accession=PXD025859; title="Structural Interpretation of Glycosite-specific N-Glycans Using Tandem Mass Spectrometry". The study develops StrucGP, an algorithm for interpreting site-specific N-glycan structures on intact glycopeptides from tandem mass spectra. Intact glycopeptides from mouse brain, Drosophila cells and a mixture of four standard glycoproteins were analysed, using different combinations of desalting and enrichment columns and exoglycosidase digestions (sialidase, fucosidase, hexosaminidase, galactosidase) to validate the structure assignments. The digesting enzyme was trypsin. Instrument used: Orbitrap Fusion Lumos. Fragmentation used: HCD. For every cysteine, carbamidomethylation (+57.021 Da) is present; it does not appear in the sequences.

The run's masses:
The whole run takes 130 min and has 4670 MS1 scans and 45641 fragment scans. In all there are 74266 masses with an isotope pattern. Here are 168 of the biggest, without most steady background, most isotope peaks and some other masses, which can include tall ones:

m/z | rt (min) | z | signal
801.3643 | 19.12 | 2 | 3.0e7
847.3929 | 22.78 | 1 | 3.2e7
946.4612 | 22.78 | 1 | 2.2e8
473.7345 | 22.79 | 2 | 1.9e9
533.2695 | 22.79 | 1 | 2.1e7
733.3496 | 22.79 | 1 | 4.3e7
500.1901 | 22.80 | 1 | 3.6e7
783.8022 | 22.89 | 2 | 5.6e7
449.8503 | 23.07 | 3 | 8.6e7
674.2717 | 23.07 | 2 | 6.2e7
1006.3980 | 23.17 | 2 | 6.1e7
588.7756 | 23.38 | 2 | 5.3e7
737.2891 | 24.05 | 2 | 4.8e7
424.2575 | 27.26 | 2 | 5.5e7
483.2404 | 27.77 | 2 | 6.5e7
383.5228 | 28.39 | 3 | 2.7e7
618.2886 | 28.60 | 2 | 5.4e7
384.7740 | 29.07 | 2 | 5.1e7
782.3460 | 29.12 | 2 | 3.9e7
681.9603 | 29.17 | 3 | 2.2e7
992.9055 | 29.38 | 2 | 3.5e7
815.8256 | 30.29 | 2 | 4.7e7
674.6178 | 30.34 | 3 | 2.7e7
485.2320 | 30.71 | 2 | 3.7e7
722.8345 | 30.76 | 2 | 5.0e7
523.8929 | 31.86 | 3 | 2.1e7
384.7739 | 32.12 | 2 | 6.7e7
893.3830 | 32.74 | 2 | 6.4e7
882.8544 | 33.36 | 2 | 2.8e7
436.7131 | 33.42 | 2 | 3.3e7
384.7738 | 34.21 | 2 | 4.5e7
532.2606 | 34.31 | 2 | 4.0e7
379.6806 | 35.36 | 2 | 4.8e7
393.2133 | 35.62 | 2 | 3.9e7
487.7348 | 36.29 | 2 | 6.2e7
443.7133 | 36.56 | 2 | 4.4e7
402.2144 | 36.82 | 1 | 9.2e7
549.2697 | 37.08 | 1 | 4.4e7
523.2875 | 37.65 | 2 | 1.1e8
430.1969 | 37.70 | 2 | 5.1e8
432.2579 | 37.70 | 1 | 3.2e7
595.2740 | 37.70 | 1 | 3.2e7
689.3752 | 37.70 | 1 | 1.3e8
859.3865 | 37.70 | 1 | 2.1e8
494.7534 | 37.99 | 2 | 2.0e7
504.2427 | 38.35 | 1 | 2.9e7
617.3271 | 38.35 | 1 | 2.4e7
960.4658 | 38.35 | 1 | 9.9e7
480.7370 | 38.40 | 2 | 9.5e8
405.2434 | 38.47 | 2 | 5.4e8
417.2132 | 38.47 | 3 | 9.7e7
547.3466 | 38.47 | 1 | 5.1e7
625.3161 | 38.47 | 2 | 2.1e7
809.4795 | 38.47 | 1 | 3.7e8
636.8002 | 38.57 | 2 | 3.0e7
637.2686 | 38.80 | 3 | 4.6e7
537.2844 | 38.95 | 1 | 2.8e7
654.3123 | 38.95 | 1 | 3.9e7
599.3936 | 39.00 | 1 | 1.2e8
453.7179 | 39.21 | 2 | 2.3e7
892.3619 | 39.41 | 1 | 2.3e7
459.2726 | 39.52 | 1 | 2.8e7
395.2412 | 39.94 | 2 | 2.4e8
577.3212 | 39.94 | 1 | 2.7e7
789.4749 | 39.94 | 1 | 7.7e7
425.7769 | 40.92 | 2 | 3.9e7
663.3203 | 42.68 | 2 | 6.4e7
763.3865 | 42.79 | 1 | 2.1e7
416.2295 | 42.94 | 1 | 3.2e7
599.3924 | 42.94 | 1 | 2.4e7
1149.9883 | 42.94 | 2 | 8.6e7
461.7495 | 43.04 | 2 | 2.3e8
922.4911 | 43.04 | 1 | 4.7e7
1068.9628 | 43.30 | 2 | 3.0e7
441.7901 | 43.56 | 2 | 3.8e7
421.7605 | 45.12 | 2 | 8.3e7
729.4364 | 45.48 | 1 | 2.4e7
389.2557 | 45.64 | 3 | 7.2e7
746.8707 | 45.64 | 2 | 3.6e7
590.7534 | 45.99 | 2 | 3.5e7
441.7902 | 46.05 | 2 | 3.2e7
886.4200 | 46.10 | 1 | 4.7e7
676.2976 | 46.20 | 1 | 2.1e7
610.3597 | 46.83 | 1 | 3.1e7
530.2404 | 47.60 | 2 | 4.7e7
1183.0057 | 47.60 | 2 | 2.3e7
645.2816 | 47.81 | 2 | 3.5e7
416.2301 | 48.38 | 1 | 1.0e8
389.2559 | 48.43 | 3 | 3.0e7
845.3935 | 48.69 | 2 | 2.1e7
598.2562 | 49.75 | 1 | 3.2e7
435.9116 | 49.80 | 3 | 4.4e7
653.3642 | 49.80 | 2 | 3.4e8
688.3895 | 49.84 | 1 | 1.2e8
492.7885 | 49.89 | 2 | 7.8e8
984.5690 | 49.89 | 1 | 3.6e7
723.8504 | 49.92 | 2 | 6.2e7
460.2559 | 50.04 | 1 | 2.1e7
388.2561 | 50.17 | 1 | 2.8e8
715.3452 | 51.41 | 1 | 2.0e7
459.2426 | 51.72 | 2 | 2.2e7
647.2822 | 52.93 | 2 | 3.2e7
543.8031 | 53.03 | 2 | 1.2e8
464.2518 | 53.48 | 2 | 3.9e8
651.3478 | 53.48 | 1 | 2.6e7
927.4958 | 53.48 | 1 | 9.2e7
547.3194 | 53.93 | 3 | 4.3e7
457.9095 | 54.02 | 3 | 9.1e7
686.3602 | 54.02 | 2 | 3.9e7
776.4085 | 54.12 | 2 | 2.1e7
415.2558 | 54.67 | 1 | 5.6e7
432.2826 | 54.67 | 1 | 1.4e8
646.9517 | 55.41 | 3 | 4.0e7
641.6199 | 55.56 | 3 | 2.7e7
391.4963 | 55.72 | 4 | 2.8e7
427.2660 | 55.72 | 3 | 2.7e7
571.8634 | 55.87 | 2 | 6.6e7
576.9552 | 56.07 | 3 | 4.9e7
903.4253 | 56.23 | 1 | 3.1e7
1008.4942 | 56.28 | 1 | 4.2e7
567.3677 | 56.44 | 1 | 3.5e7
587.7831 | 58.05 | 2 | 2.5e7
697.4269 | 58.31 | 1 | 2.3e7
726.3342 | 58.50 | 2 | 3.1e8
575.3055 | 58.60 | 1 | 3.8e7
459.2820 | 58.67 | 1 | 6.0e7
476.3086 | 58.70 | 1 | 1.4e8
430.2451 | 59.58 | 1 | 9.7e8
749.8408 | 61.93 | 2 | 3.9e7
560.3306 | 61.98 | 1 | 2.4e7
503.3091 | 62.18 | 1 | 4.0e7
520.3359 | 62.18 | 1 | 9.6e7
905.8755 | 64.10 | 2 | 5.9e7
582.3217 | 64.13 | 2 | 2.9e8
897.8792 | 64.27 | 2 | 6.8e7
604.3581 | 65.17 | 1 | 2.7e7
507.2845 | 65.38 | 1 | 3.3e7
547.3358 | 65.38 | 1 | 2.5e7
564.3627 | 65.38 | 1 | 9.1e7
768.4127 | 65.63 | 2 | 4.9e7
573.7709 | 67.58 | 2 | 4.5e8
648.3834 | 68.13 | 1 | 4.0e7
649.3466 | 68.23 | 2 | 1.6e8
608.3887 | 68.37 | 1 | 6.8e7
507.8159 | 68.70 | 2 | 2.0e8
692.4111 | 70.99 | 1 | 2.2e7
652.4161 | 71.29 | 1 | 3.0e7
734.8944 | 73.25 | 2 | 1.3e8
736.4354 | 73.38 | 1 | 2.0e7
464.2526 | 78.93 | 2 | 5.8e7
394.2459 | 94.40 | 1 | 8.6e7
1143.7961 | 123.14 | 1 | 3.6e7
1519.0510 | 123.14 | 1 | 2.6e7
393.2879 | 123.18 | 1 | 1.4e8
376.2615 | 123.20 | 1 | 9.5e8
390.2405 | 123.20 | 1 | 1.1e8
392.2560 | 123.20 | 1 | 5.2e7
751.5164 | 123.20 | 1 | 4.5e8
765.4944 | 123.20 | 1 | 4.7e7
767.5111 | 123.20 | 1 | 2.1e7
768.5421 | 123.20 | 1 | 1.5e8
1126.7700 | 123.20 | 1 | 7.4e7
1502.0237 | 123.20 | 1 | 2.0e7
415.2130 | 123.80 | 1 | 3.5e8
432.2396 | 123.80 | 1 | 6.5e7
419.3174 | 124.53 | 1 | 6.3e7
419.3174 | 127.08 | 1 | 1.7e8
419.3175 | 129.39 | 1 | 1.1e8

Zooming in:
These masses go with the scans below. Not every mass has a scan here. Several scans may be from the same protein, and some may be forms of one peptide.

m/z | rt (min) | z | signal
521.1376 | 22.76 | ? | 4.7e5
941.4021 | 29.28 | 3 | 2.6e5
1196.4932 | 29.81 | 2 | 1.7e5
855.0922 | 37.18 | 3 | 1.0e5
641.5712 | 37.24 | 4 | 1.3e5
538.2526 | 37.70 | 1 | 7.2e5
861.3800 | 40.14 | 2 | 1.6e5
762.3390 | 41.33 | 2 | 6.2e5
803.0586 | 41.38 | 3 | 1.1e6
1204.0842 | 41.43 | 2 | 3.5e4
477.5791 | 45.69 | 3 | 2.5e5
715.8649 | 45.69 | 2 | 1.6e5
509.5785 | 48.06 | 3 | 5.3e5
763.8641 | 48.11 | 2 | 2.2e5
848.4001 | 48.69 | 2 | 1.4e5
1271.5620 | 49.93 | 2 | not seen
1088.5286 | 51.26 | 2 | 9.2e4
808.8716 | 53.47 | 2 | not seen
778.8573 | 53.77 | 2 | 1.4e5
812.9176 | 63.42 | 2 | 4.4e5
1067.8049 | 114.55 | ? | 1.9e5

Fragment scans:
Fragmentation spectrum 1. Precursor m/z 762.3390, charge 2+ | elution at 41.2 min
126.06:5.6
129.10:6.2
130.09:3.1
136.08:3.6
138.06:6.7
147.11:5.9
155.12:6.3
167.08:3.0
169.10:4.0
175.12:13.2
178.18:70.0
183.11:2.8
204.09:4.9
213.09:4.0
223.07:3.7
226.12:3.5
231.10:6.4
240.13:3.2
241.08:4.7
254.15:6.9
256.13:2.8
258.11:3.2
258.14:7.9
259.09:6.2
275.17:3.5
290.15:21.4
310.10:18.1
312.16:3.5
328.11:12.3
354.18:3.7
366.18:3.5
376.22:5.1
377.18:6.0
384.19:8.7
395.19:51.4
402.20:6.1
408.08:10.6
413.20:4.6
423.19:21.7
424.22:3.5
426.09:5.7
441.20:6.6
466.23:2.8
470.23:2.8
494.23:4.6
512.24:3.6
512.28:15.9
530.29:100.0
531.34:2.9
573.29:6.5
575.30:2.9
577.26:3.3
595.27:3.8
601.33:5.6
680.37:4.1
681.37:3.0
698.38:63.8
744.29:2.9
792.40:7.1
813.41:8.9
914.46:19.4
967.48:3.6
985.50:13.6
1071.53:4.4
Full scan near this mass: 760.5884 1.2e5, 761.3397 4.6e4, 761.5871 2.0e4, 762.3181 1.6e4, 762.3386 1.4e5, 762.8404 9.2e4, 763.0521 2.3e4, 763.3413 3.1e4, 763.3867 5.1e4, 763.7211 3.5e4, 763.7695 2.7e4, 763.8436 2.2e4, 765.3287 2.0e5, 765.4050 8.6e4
Fragment matches:
ion	m/z
y1-H2O	129.10
y1-NH3	130.09
y1	147.11
internal PA	169.10
internal DP	213.09
internal APG	226.12
a2	231.10
b2-H2O	241.08
internal PGT	256.13
y2-NH3	258.14
b2	259.09
y2	275.17
b3-H3PO4	328.11
y3	376.22
internal PGTQ	384.19
b3-H2O	408.08
internal PAPGT	424.22
b3	426.09
b4-H3PO4	441.20
b5-H3PO4	512.24
y5-H2O	512.28
y5	530.29
y6	601.33
y7-H2O	680.37
y7	698.38
y8	813.41
y9	914.46
y10-H2O	967.48
y10	985.50
Call: EES[Phospho]LATDPAPGTQK
Posterior probability: 99%
Source protein: Isoform 7 of PALM2-AKAP2 fusion protein (Pakap, O54931-7)

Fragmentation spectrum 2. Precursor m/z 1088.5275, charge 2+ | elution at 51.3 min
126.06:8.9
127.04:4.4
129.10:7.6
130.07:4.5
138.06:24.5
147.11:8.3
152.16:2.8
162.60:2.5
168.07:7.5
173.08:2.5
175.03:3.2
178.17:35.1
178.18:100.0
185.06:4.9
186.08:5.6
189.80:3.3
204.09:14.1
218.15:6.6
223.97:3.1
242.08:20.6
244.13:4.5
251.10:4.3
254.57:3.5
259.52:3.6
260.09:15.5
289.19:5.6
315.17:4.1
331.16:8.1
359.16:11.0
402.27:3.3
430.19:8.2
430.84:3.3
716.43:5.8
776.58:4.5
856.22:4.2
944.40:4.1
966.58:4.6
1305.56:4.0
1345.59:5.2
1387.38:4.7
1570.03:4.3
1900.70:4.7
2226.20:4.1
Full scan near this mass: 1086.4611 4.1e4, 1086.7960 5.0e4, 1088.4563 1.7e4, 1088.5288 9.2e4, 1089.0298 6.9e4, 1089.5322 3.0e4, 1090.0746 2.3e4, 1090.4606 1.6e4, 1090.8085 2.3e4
Fragment matches:
ion	m/z
y1-H2O	129.10
y1	147.11
b2-H2O	185.06
y2	218.15
b3-H2O	242.08
internal SGV	244.13
b3	260.09
y3	289.19
internal SGVA	315.17
a4	331.16
b4	359.16
y4	402.27
b5	430.19
y8	716.43
y10	966.58
Call: DSGVASTEDSSSSHITAAAIAAK
Posterior probability: 45%
Alternative assignments: DSGVASTEDSSSSHITAAALAAK (45%)
These differ only by I and L, which have the same mass.
Source protein: Gephyrin (Gphn, Q8BUV3)

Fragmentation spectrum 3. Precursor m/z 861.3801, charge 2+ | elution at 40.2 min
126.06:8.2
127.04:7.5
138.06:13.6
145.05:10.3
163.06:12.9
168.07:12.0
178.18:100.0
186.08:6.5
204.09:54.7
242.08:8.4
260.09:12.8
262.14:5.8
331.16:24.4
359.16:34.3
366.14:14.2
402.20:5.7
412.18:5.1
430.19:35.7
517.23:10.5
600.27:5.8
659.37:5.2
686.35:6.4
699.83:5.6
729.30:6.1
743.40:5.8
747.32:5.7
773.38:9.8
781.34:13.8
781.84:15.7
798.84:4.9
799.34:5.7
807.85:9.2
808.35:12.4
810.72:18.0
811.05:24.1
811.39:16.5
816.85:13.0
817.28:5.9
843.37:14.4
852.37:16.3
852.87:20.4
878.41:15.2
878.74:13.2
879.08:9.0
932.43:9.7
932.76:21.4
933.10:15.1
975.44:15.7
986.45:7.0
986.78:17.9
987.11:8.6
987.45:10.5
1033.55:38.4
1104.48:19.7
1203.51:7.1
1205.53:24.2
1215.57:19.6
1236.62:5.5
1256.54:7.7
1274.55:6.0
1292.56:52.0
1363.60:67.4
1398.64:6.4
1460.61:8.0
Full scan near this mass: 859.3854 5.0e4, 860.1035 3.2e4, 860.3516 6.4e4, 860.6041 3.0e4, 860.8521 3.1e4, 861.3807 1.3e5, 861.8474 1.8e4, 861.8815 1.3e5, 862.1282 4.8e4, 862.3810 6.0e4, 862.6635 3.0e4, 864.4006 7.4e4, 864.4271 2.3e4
Fragment matches:
ion	m/z
b3-H2O	242.08
b3	260.09
y3	262.14
a4	331.16
b4	359.16
a5	402.20
b5-H2O	412.18
b5	430.19
b6	517.23
b7-H2O	600.27
y7	686.35
b8-H2O	729.30
b8	747.32
y8	773.38
b16^2	781.34
b16^2+i	781.84
b17-H2O^2	807.85
b17-H2O^2+i	808.35
b17^2	816.85
p-H2O^2	852.37
p-H2O^2+i	852.87
y10	975.44
y11	1104.48
y12	1205.53
y13-H2O	1274.55
y13	1292.56
y14	1363.60
b15	1460.61
Call: DSGVASTEDSSSSHITAA
Posterior probability: 99%
Source protein: Gephyrin (Gphn, Q8BUV3)

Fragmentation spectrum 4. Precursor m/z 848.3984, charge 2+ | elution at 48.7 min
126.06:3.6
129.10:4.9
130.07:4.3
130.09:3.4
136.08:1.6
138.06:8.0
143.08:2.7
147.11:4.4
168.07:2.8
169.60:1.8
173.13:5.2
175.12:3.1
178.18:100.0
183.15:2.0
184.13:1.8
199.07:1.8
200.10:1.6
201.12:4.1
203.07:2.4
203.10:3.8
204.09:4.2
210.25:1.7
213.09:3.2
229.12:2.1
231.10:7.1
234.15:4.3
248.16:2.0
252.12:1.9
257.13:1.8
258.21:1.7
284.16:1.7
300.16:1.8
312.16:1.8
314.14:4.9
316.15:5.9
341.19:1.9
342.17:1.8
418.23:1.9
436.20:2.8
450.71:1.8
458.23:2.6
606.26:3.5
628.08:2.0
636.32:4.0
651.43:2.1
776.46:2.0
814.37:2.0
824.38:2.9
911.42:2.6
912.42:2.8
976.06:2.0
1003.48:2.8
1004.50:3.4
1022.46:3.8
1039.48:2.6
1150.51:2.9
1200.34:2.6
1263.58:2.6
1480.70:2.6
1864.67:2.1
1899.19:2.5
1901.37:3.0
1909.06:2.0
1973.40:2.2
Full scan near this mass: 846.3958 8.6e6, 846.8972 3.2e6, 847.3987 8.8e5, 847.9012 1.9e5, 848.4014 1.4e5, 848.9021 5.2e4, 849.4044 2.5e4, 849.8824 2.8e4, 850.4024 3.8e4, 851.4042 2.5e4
Fragment matches:
ion	m/z
y1-H2O	129.10
y1-NH3	130.09
y1	147.11
b2	203.07
y2	234.15
b3	316.15
y4	436.20
b5	458.23
y6	636.32
y8	824.38
y9	911.42
b10-NH3	912.42
y10-NH3	1022.46
y10	1039.48
y11-NH3	1150.51
Call: SDIAAAQQSGMSLSN[Deamidated]SK
Posterior probability: 98%
Source protein: Septin 8 (Septin8, B1AQZ0)

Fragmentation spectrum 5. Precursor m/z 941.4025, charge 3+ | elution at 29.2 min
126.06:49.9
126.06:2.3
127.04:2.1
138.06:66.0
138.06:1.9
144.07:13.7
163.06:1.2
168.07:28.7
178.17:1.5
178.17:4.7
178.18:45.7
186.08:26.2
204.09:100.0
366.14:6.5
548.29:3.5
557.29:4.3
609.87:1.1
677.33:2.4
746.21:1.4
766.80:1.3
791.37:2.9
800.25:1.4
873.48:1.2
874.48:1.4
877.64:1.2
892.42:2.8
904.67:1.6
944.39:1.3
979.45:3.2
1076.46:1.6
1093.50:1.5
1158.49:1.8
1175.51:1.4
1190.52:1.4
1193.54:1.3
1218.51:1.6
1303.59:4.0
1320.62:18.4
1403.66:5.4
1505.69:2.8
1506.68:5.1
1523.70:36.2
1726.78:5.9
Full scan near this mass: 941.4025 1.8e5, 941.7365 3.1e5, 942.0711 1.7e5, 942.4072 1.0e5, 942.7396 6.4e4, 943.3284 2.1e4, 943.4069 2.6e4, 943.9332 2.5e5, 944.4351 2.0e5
Fragment matches:
ion	m/z
ox HexNAc fragment	138.06
ox HexNAc fragment	144.07
ox HexNAc-2H2O	168.07
ox HexNAc-H2O	186.08
ox HexNAc	204.09
ox HexHexNAc	366.14
y5	548.29
y6	677.33
y7	791.37
y8	892.42
b9-NH3	944.39
y9	979.45
y10	1093.50
y11-NH3	1190.52
Y0	1320.62
Y1	1523.70
Y2	1726.78
Call: INNSTNEGMNVK with an N-glycan of composition HexNAc5Hex3 (+1501.555 Da); the site is not settled
Posterior probability: 90%
Source protein: Glutamate receptor ionotropic, NMDA 2A (Grin2a, P35436)

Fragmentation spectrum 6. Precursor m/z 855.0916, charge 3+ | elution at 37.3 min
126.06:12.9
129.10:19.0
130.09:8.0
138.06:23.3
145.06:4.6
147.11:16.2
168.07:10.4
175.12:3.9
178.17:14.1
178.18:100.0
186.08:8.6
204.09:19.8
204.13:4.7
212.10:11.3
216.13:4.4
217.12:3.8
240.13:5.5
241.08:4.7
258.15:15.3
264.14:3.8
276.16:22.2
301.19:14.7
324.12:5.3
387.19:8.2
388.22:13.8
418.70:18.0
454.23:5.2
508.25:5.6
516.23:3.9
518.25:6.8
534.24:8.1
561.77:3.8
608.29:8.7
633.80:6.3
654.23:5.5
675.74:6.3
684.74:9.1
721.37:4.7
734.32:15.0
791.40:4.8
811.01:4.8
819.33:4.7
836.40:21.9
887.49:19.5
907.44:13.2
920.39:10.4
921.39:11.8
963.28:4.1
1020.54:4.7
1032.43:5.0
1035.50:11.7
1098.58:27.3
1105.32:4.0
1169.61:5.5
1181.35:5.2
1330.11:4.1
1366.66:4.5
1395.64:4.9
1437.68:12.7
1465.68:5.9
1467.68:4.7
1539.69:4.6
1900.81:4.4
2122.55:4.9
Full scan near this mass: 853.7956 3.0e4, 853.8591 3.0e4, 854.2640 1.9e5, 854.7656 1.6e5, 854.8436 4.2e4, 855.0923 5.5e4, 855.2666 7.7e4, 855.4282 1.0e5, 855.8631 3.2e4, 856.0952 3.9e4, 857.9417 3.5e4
Fragment matches:
ion	m/z
y1-H2O	129.10
y1-NH3	130.09
y1	147.11
y2	204.13
y3	301.19
internal PSTT	387.19
y4	388.22
b7^2	418.70
b8^2	454.23
b9^2	518.25
b10^2	561.77
b5	608.29
b12^2	633.80
b6	721.37
b7	836.40
y9	887.49
b8	907.44
b9	1035.50
y11	1098.58
y12	1169.61
a14	1437.68
b14	1465.68
Call: REHANIDAQSGSQAPNPSTTISPGK
Posterior probability: 99%
Source protein: NAD-dependent protein deacetylase sirtuin-2 (Sirt2, Q8VDQ8)

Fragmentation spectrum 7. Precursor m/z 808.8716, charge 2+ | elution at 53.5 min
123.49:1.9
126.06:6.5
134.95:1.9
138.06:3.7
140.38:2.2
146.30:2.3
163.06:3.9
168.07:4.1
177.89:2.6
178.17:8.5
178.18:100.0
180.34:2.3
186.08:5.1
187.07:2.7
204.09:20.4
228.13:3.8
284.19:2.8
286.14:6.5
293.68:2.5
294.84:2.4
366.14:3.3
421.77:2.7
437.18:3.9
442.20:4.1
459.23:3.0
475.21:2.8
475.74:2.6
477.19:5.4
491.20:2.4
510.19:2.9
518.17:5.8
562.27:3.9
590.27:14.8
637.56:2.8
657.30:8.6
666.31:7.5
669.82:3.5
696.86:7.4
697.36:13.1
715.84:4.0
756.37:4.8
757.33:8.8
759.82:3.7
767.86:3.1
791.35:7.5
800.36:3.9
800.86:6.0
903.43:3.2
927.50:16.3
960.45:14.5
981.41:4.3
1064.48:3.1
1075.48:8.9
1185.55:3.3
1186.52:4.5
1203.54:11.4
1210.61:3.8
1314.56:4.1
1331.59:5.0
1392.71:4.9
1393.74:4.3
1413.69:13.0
Fragment matches:
ion	m/z
b2	187.07
b3	286.14
y4	442.20
b6	657.30
y12^2	666.31
y13^2	715.84
y7	756.37
p-NH3^2	800.36
p-NH3^2+i	800.86
y8	903.43
y9	960.45
y10	1075.48
y11-H2O	1185.55
y11-NH3	1186.52
y11	1203.54
y12-NH3	1314.56
y12	1331.59
Call: DAVQQDGFNSLNTAH
Posterior probability: 99%
Source protein: Isoform 1 of Serine/threonine-protein phosphatase 2B catalytic subunit beta isoform (Ppp3cb, P48453-2) (or a close relative)

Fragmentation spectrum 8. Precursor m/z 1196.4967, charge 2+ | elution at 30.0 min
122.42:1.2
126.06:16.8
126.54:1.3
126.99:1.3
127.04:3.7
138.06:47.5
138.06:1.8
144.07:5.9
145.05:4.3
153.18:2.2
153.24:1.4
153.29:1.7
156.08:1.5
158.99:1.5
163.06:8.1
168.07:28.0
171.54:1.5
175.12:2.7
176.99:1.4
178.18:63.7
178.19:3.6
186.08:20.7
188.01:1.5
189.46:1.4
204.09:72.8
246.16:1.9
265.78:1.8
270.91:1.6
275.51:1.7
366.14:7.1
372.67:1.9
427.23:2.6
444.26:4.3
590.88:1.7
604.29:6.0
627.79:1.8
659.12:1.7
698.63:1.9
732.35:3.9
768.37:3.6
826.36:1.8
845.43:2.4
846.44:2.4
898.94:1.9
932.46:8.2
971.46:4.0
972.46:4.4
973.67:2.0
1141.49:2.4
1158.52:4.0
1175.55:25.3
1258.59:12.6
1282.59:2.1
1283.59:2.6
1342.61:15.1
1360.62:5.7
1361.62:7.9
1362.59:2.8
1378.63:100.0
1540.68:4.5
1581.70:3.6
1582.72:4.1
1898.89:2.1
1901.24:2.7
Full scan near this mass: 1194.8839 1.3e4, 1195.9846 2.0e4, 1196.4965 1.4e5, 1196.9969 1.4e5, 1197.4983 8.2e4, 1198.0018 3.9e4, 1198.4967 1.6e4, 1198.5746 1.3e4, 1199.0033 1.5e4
Fragment matches:
ion	m/z
ox HexNAc fragment	138.06
ox HexNAc fragment	144.07
ox HexNAc-2H2O	168.07
y1	175.12
ox HexNAc-H2O	186.08
ox HexNAc	204.09
y2	246.16
ox HexHexNAc	366.14
y4-NH3	427.23
y4	444.26
y5	604.29
y6	732.35
y7	845.43
y7+i	846.44
y8	932.46
Y0	1175.55
Y1	1378.63
Y2	1581.70
Call: N[Glycan:HexNAc2Hex5]ESLQCPTAR
Posterior probability: 90%
Source protein: Choline transporter-like protein 2 (Slc44a2, Q8BY89)

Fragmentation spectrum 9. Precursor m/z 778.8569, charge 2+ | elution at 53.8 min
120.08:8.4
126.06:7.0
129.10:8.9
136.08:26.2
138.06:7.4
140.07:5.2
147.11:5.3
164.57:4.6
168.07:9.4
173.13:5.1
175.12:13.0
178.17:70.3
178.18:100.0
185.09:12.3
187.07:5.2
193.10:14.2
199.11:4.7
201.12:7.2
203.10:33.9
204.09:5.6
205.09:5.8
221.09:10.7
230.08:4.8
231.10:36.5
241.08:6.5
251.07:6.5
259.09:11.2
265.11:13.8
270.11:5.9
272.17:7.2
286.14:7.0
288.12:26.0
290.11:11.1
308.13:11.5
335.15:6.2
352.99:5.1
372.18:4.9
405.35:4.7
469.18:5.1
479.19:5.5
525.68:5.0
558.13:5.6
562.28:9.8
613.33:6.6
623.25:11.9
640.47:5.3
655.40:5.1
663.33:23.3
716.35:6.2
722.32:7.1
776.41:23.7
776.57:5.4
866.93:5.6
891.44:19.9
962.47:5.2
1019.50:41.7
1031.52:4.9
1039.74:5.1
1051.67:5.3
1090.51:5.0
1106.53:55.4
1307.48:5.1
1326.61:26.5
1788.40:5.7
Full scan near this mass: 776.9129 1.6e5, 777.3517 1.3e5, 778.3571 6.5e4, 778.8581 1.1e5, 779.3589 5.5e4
Fragment matches:
ion	m/z
immonium Y	136.08
y1	175.12
internal EG	187.07
internal GY-CO	193.10
a2	203.10
internal GY	221.09
b2	231.10
b3-H2O	270.11
b3	288.12
internal GYS-H2O	290.11
internal GYS	308.13
y2	335.15
y4	562.28
y5	663.33
y6	776.41
y7	891.44
y8	962.47
y9	1019.50
y10	1106.53
y12	1326.61
Call: TEGYSGADITNICR
Posterior probability: 99%
Source protein: Katanin p60 ATPase-containing subunit A-like 1 (Katnal1, Q8K0T4)

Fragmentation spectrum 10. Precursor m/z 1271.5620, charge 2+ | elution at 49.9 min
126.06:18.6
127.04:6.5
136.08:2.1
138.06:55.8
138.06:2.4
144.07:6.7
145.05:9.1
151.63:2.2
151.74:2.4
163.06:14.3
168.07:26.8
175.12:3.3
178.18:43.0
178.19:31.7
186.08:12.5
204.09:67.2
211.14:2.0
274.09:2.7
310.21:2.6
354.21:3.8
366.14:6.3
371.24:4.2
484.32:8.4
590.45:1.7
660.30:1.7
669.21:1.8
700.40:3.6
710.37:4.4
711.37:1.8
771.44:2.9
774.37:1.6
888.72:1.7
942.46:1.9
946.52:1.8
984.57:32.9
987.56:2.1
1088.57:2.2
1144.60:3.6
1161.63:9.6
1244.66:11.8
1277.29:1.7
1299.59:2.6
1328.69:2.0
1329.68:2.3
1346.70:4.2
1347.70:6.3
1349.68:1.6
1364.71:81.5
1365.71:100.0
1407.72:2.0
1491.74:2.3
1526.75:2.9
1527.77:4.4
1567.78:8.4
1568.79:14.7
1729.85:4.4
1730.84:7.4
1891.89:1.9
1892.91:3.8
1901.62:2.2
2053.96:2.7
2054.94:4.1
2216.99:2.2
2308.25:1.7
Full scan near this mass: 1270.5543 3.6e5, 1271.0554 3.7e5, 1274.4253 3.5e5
Fragment matches:
ion	m/z
immonium Y	136.08
ox HexNAc fragment	138.06
ox HexNAc fragment	144.07
ox HexNAc-2H2O	168.07
y1	175.12
ox HexNAc-H2O	186.08
ox HexNAc	204.09
internal LP	211.14
internal LPV	310.21
y3-NH3	354.21
ox HexHexNAc	366.14
y3	371.24
y4	484.32
b6-H2O	660.30
y6	700.40
y7	771.44
b7-NH3	774.37
Y0	1161.63
Y1	1364.71
Y1+i	1365.71
Y2	1567.78
Y2+i	1568.79
Y3	1729.85
Y3+i	1730.84
Y4	1891.89
Y5	2053.96
Y5+i	2054.94
Call: IYN[Glycan:HexNAc2Hex6]ASELPVR with an M+2 precursor
Posterior probability: 90%
Source protein: GPI-anchor transamidase component PIGS (Pigs, Q6PD26)

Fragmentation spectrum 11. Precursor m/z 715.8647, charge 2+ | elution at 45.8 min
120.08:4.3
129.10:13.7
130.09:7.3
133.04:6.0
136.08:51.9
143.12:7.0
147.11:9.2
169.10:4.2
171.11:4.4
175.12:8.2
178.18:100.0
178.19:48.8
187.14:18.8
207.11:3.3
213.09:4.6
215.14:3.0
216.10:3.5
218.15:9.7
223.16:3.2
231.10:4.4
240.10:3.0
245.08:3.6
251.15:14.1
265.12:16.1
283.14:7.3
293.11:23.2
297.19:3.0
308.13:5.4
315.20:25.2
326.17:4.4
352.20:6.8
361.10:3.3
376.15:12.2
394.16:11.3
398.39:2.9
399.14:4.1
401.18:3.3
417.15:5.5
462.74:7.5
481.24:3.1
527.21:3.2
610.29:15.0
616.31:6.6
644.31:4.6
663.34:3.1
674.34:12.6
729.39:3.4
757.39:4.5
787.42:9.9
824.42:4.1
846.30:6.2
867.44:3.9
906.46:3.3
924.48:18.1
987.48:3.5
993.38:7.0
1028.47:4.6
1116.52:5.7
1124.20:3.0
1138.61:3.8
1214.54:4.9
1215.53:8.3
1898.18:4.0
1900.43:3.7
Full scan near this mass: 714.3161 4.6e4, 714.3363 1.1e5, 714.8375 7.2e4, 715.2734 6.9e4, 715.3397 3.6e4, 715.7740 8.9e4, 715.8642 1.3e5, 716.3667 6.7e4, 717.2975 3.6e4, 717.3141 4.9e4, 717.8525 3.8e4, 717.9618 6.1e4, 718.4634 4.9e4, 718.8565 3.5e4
Fragment matches:
ion	m/z
y1-H2O	129.10
y1-NH3	130.09
immonium Y	136.08
y1	147.11
y2	218.15
a2	265.12
b2	293.11
y3-H2O	297.19
y3	315.20
internal TIH	352.20
b3-H2O	376.15
b3	394.16
y8^2	462.74
internal ETIH	481.24
a5	616.31
b5	644.31
y6	674.34
a6	729.39
b6	757.39
y7	787.42
y8	924.48
b8	987.48
b9	1116.52
y10	1138.61
Call: YETIHLTEEPAK
Posterior probability: 99%
Source protein: Activity-dependent neuroprotector homeobox protein (Adnp, Q9Z103)

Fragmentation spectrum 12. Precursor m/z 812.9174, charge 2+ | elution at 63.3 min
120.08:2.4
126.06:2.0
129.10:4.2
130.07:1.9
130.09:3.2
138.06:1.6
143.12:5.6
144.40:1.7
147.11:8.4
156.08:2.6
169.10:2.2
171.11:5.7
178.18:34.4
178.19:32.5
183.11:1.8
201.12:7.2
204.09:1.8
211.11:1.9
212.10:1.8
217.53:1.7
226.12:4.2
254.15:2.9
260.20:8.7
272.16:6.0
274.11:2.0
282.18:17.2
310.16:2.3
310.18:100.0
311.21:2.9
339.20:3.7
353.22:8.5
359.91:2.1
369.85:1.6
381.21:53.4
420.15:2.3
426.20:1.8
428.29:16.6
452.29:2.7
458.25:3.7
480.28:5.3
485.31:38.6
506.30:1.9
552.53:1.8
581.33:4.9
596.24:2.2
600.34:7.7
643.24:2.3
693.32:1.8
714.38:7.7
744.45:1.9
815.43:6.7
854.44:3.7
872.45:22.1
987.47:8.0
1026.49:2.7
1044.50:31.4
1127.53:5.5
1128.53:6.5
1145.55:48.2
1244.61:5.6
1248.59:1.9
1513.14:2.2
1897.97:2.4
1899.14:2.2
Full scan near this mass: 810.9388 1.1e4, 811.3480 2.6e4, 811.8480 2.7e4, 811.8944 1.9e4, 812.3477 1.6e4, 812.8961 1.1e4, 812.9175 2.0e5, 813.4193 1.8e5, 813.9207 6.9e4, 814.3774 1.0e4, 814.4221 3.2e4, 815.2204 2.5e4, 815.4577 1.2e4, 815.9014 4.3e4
Fragment matches:
ion	m/z
y1-H2O	129.10
y1-NH3	130.09
internal VA-CO	143.12
y1	147.11
internal PA	169.10
internal VA	171.11
a2	183.11
internal VT	201.12
b2	211.11
internal GPA	226.12
internal AVT-H2O	254.15
y2	260.20
internal AVT	272.16
internal TGD	274.11
a3	282.18
b3	310.18
internal GPAL	339.20
a4	353.22
b4	381.21
y4	428.29
a5	452.29
b5	480.28
y5	485.31
b6	581.33
y6	600.34
y7	714.38
y8	815.43
y9-H2O	854.44
y9	872.45
y10	987.47
y11-H2O	1026.49
y11	1044.50
y12-H2O	1127.53
y12-NH3	1128.53
y12	1145.55
y13	1244.61
Call: [Gln->pyro-Glu]-QVVAVTGDGTNDGPALK
Posterior probability: 99%
Source protein: Plasma membrane calcium-transporting ATPase 2 (Atp2b2, Q9R0K7) (or a close relative)

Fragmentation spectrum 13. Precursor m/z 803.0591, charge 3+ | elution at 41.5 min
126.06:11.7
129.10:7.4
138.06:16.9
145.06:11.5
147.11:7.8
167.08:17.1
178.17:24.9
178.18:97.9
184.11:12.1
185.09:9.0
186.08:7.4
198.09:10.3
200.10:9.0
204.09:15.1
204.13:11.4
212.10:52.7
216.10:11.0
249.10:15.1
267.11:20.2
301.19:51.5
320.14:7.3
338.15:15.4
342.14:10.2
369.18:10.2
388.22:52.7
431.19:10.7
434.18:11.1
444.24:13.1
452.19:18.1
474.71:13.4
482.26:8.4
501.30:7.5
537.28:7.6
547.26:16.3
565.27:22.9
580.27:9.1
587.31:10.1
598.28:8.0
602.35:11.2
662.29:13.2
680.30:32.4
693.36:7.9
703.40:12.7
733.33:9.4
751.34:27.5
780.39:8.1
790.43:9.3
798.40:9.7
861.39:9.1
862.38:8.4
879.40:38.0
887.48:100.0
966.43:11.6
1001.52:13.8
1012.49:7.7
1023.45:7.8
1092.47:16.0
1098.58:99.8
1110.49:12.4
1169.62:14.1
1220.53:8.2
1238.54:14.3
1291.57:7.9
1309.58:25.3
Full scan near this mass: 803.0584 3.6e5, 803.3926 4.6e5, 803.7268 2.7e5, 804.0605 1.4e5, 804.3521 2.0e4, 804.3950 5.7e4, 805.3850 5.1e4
Relative to scan 6, the neutral mass is about 156.10 Da lighter. Shared peaks include scan 6's y1, y2, y3, y4, y9, y11 and y12. Shifted by that mass: scan 6's b5 to 452.19 (b4 here), b6 to 565.27 (b5 here), b7 to 680.30 (b6 here), b8 to 751.34 (b7 here), b9 to 879.40 (b8 here).
Fragment matches:
ion	m/z
y1-H2O	129.10
internal SG	145.06
y1	147.11
internal PS-H2O	167.08
internal PN-CO	184.11
internal PS	185.09
internal QS-H2O	198.09
internal AQ	200.10
y2	204.13
internal PN	212.10
internal QS	216.10
b2-H2O	249.10
b2	267.11
y3	301.19
b3-H2O	320.14
b3	338.15
y4	388.22
b4-H2O	434.18
y9^2	444.24
b4	452.19
b9-H2O^2	474.71
y5	501.30
a5	537.28
b5-H2O	547.26
b5	565.27
internal PSTTIS	587.31
internal PNPSTT	598.28
y6	602.35
b6-H2O	662.29
b6	680.30
y7	703.40
b7-H2O	733.33
b7	751.34
y8	790.43
b8-H2O	861.39
b8	879.40
y9	887.48
b9	966.43
y10	1001.52
b10	1023.45
b11-H2O	1092.47
y11	1098.58
b11	1110.49
y12	1169.62
b12-H2O	1220.53
b12	1238.54
b13-H2O	1291.57
b13	1309.58
Call: EHANIDAQSGSQAPNPSTTISPGK
Posterior probability: 99%
Source protein: NAD-dependent protein deacetylase sirtuin-2 (Sirt2, Q8VDQ8)

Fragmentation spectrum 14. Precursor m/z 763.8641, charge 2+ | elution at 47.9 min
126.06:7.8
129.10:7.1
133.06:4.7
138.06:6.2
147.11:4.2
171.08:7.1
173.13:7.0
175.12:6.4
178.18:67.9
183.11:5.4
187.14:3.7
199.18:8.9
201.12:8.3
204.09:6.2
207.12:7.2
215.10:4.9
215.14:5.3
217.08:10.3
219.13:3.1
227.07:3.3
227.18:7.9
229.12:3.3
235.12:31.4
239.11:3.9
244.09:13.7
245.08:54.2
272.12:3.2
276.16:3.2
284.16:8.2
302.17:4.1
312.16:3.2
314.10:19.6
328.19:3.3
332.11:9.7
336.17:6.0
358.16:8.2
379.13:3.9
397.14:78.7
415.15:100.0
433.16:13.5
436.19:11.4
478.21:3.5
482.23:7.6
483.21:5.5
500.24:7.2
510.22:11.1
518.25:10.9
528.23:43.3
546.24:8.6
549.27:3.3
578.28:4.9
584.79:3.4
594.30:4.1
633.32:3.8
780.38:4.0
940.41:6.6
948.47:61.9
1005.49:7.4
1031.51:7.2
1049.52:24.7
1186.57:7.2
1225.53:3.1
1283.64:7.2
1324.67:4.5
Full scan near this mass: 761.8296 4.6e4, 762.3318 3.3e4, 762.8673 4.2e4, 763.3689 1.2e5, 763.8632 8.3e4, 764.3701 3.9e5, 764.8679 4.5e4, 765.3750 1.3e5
Fragment matches:
ion	m/z
y1	175.12
b2-NH3	227.07
b2	244.09
b4	478.21
y10-H2O^2	584.79
y5	594.30
y11-H2O^2	633.32
y6	780.38
y8	948.47
y9-H2O	1031.51
y9	1049.52
y10	1186.57
y11	1283.64
Call: DQPHTPAWNAAYR
Posterior probability: 99%
Source protein: Cadherin-2 (Cdh2, P15116)

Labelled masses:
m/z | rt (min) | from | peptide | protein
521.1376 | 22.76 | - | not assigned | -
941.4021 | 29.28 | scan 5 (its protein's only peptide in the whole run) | INNSTNEGMNVK, carrying an N-glycan of composition HexNAc5Hex3 (+1501.555 Da) at an undetermined site | Grin2a (rests on one peptide)
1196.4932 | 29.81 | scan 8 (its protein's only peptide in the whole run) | N[Glycan:HexNAc2Hex5]ESLQCPTAR | Slc44a2 (rests on one peptide)
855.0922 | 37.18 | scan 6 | REHANIDAQSGSQAPNPSTTISPGK | Sirt2
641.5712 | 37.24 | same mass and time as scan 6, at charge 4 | REHANIDAQSGSQAPNPSTTISPGK | Sirt2
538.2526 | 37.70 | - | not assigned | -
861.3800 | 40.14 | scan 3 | DSGVASTEDSSSSHITAA | Gphn
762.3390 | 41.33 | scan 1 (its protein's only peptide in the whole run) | EES[Phospho]LATDPAPGTQK | Pakap (rests on one peptide)
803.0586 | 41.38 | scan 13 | EHANIDAQSGSQAPNPSTTISPGK | Sirt2
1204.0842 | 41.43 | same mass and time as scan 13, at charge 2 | EHANIDAQSGSQAPNPSTTISPGK | Sirt2
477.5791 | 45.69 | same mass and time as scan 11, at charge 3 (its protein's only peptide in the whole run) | YETIHLTEEPAK | Adnp (rests on one peptide)
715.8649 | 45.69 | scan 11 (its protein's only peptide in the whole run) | YETIHLTEEPAK | Adnp (rests on one peptide)
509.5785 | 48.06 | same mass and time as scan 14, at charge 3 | DQPHTPAWNAAYR | Cdh2
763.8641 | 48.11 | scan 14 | DQPHTPAWNAAYR | Cdh2
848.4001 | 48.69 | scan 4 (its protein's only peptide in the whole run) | SDIAAAQQSGMSLSN[Deamidated]SK | Septin8 (rests on one peptide)
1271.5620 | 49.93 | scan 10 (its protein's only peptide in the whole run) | IYN[Glycan:HexNAc2Hex6]ASELPVR with an M+2 precursor | Pigs (rests on one peptide)
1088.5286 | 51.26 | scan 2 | DSGVASTEDSSSSHITAAAIAAK (I or L uncertain) | Gphn
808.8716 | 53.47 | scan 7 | DAVQQDGFNSLNTAH | Ppp3cb (or a close relative)
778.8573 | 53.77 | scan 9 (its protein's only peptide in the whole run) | TEGYSGADITNICR | Katnal1 (rests on one peptide)
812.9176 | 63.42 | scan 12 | [Gln->pyro-Glu]-QVVAVTGDGTNDGPALK | Atp2b2 (or a close relative)
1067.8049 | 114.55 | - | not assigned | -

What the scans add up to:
- Scans 2 and 3: 2 peptides of Gephyrin (Gphn, Q8BUV3). These scans cover residues 221-243 of its 769 residues.
- Scans 6 and 13: 2 peptides of NAD-dependent protein deacetylase sirtuin-2 (Sirt2, Q8VDQ8). These scans cover residues 347-371 of its 389 residues.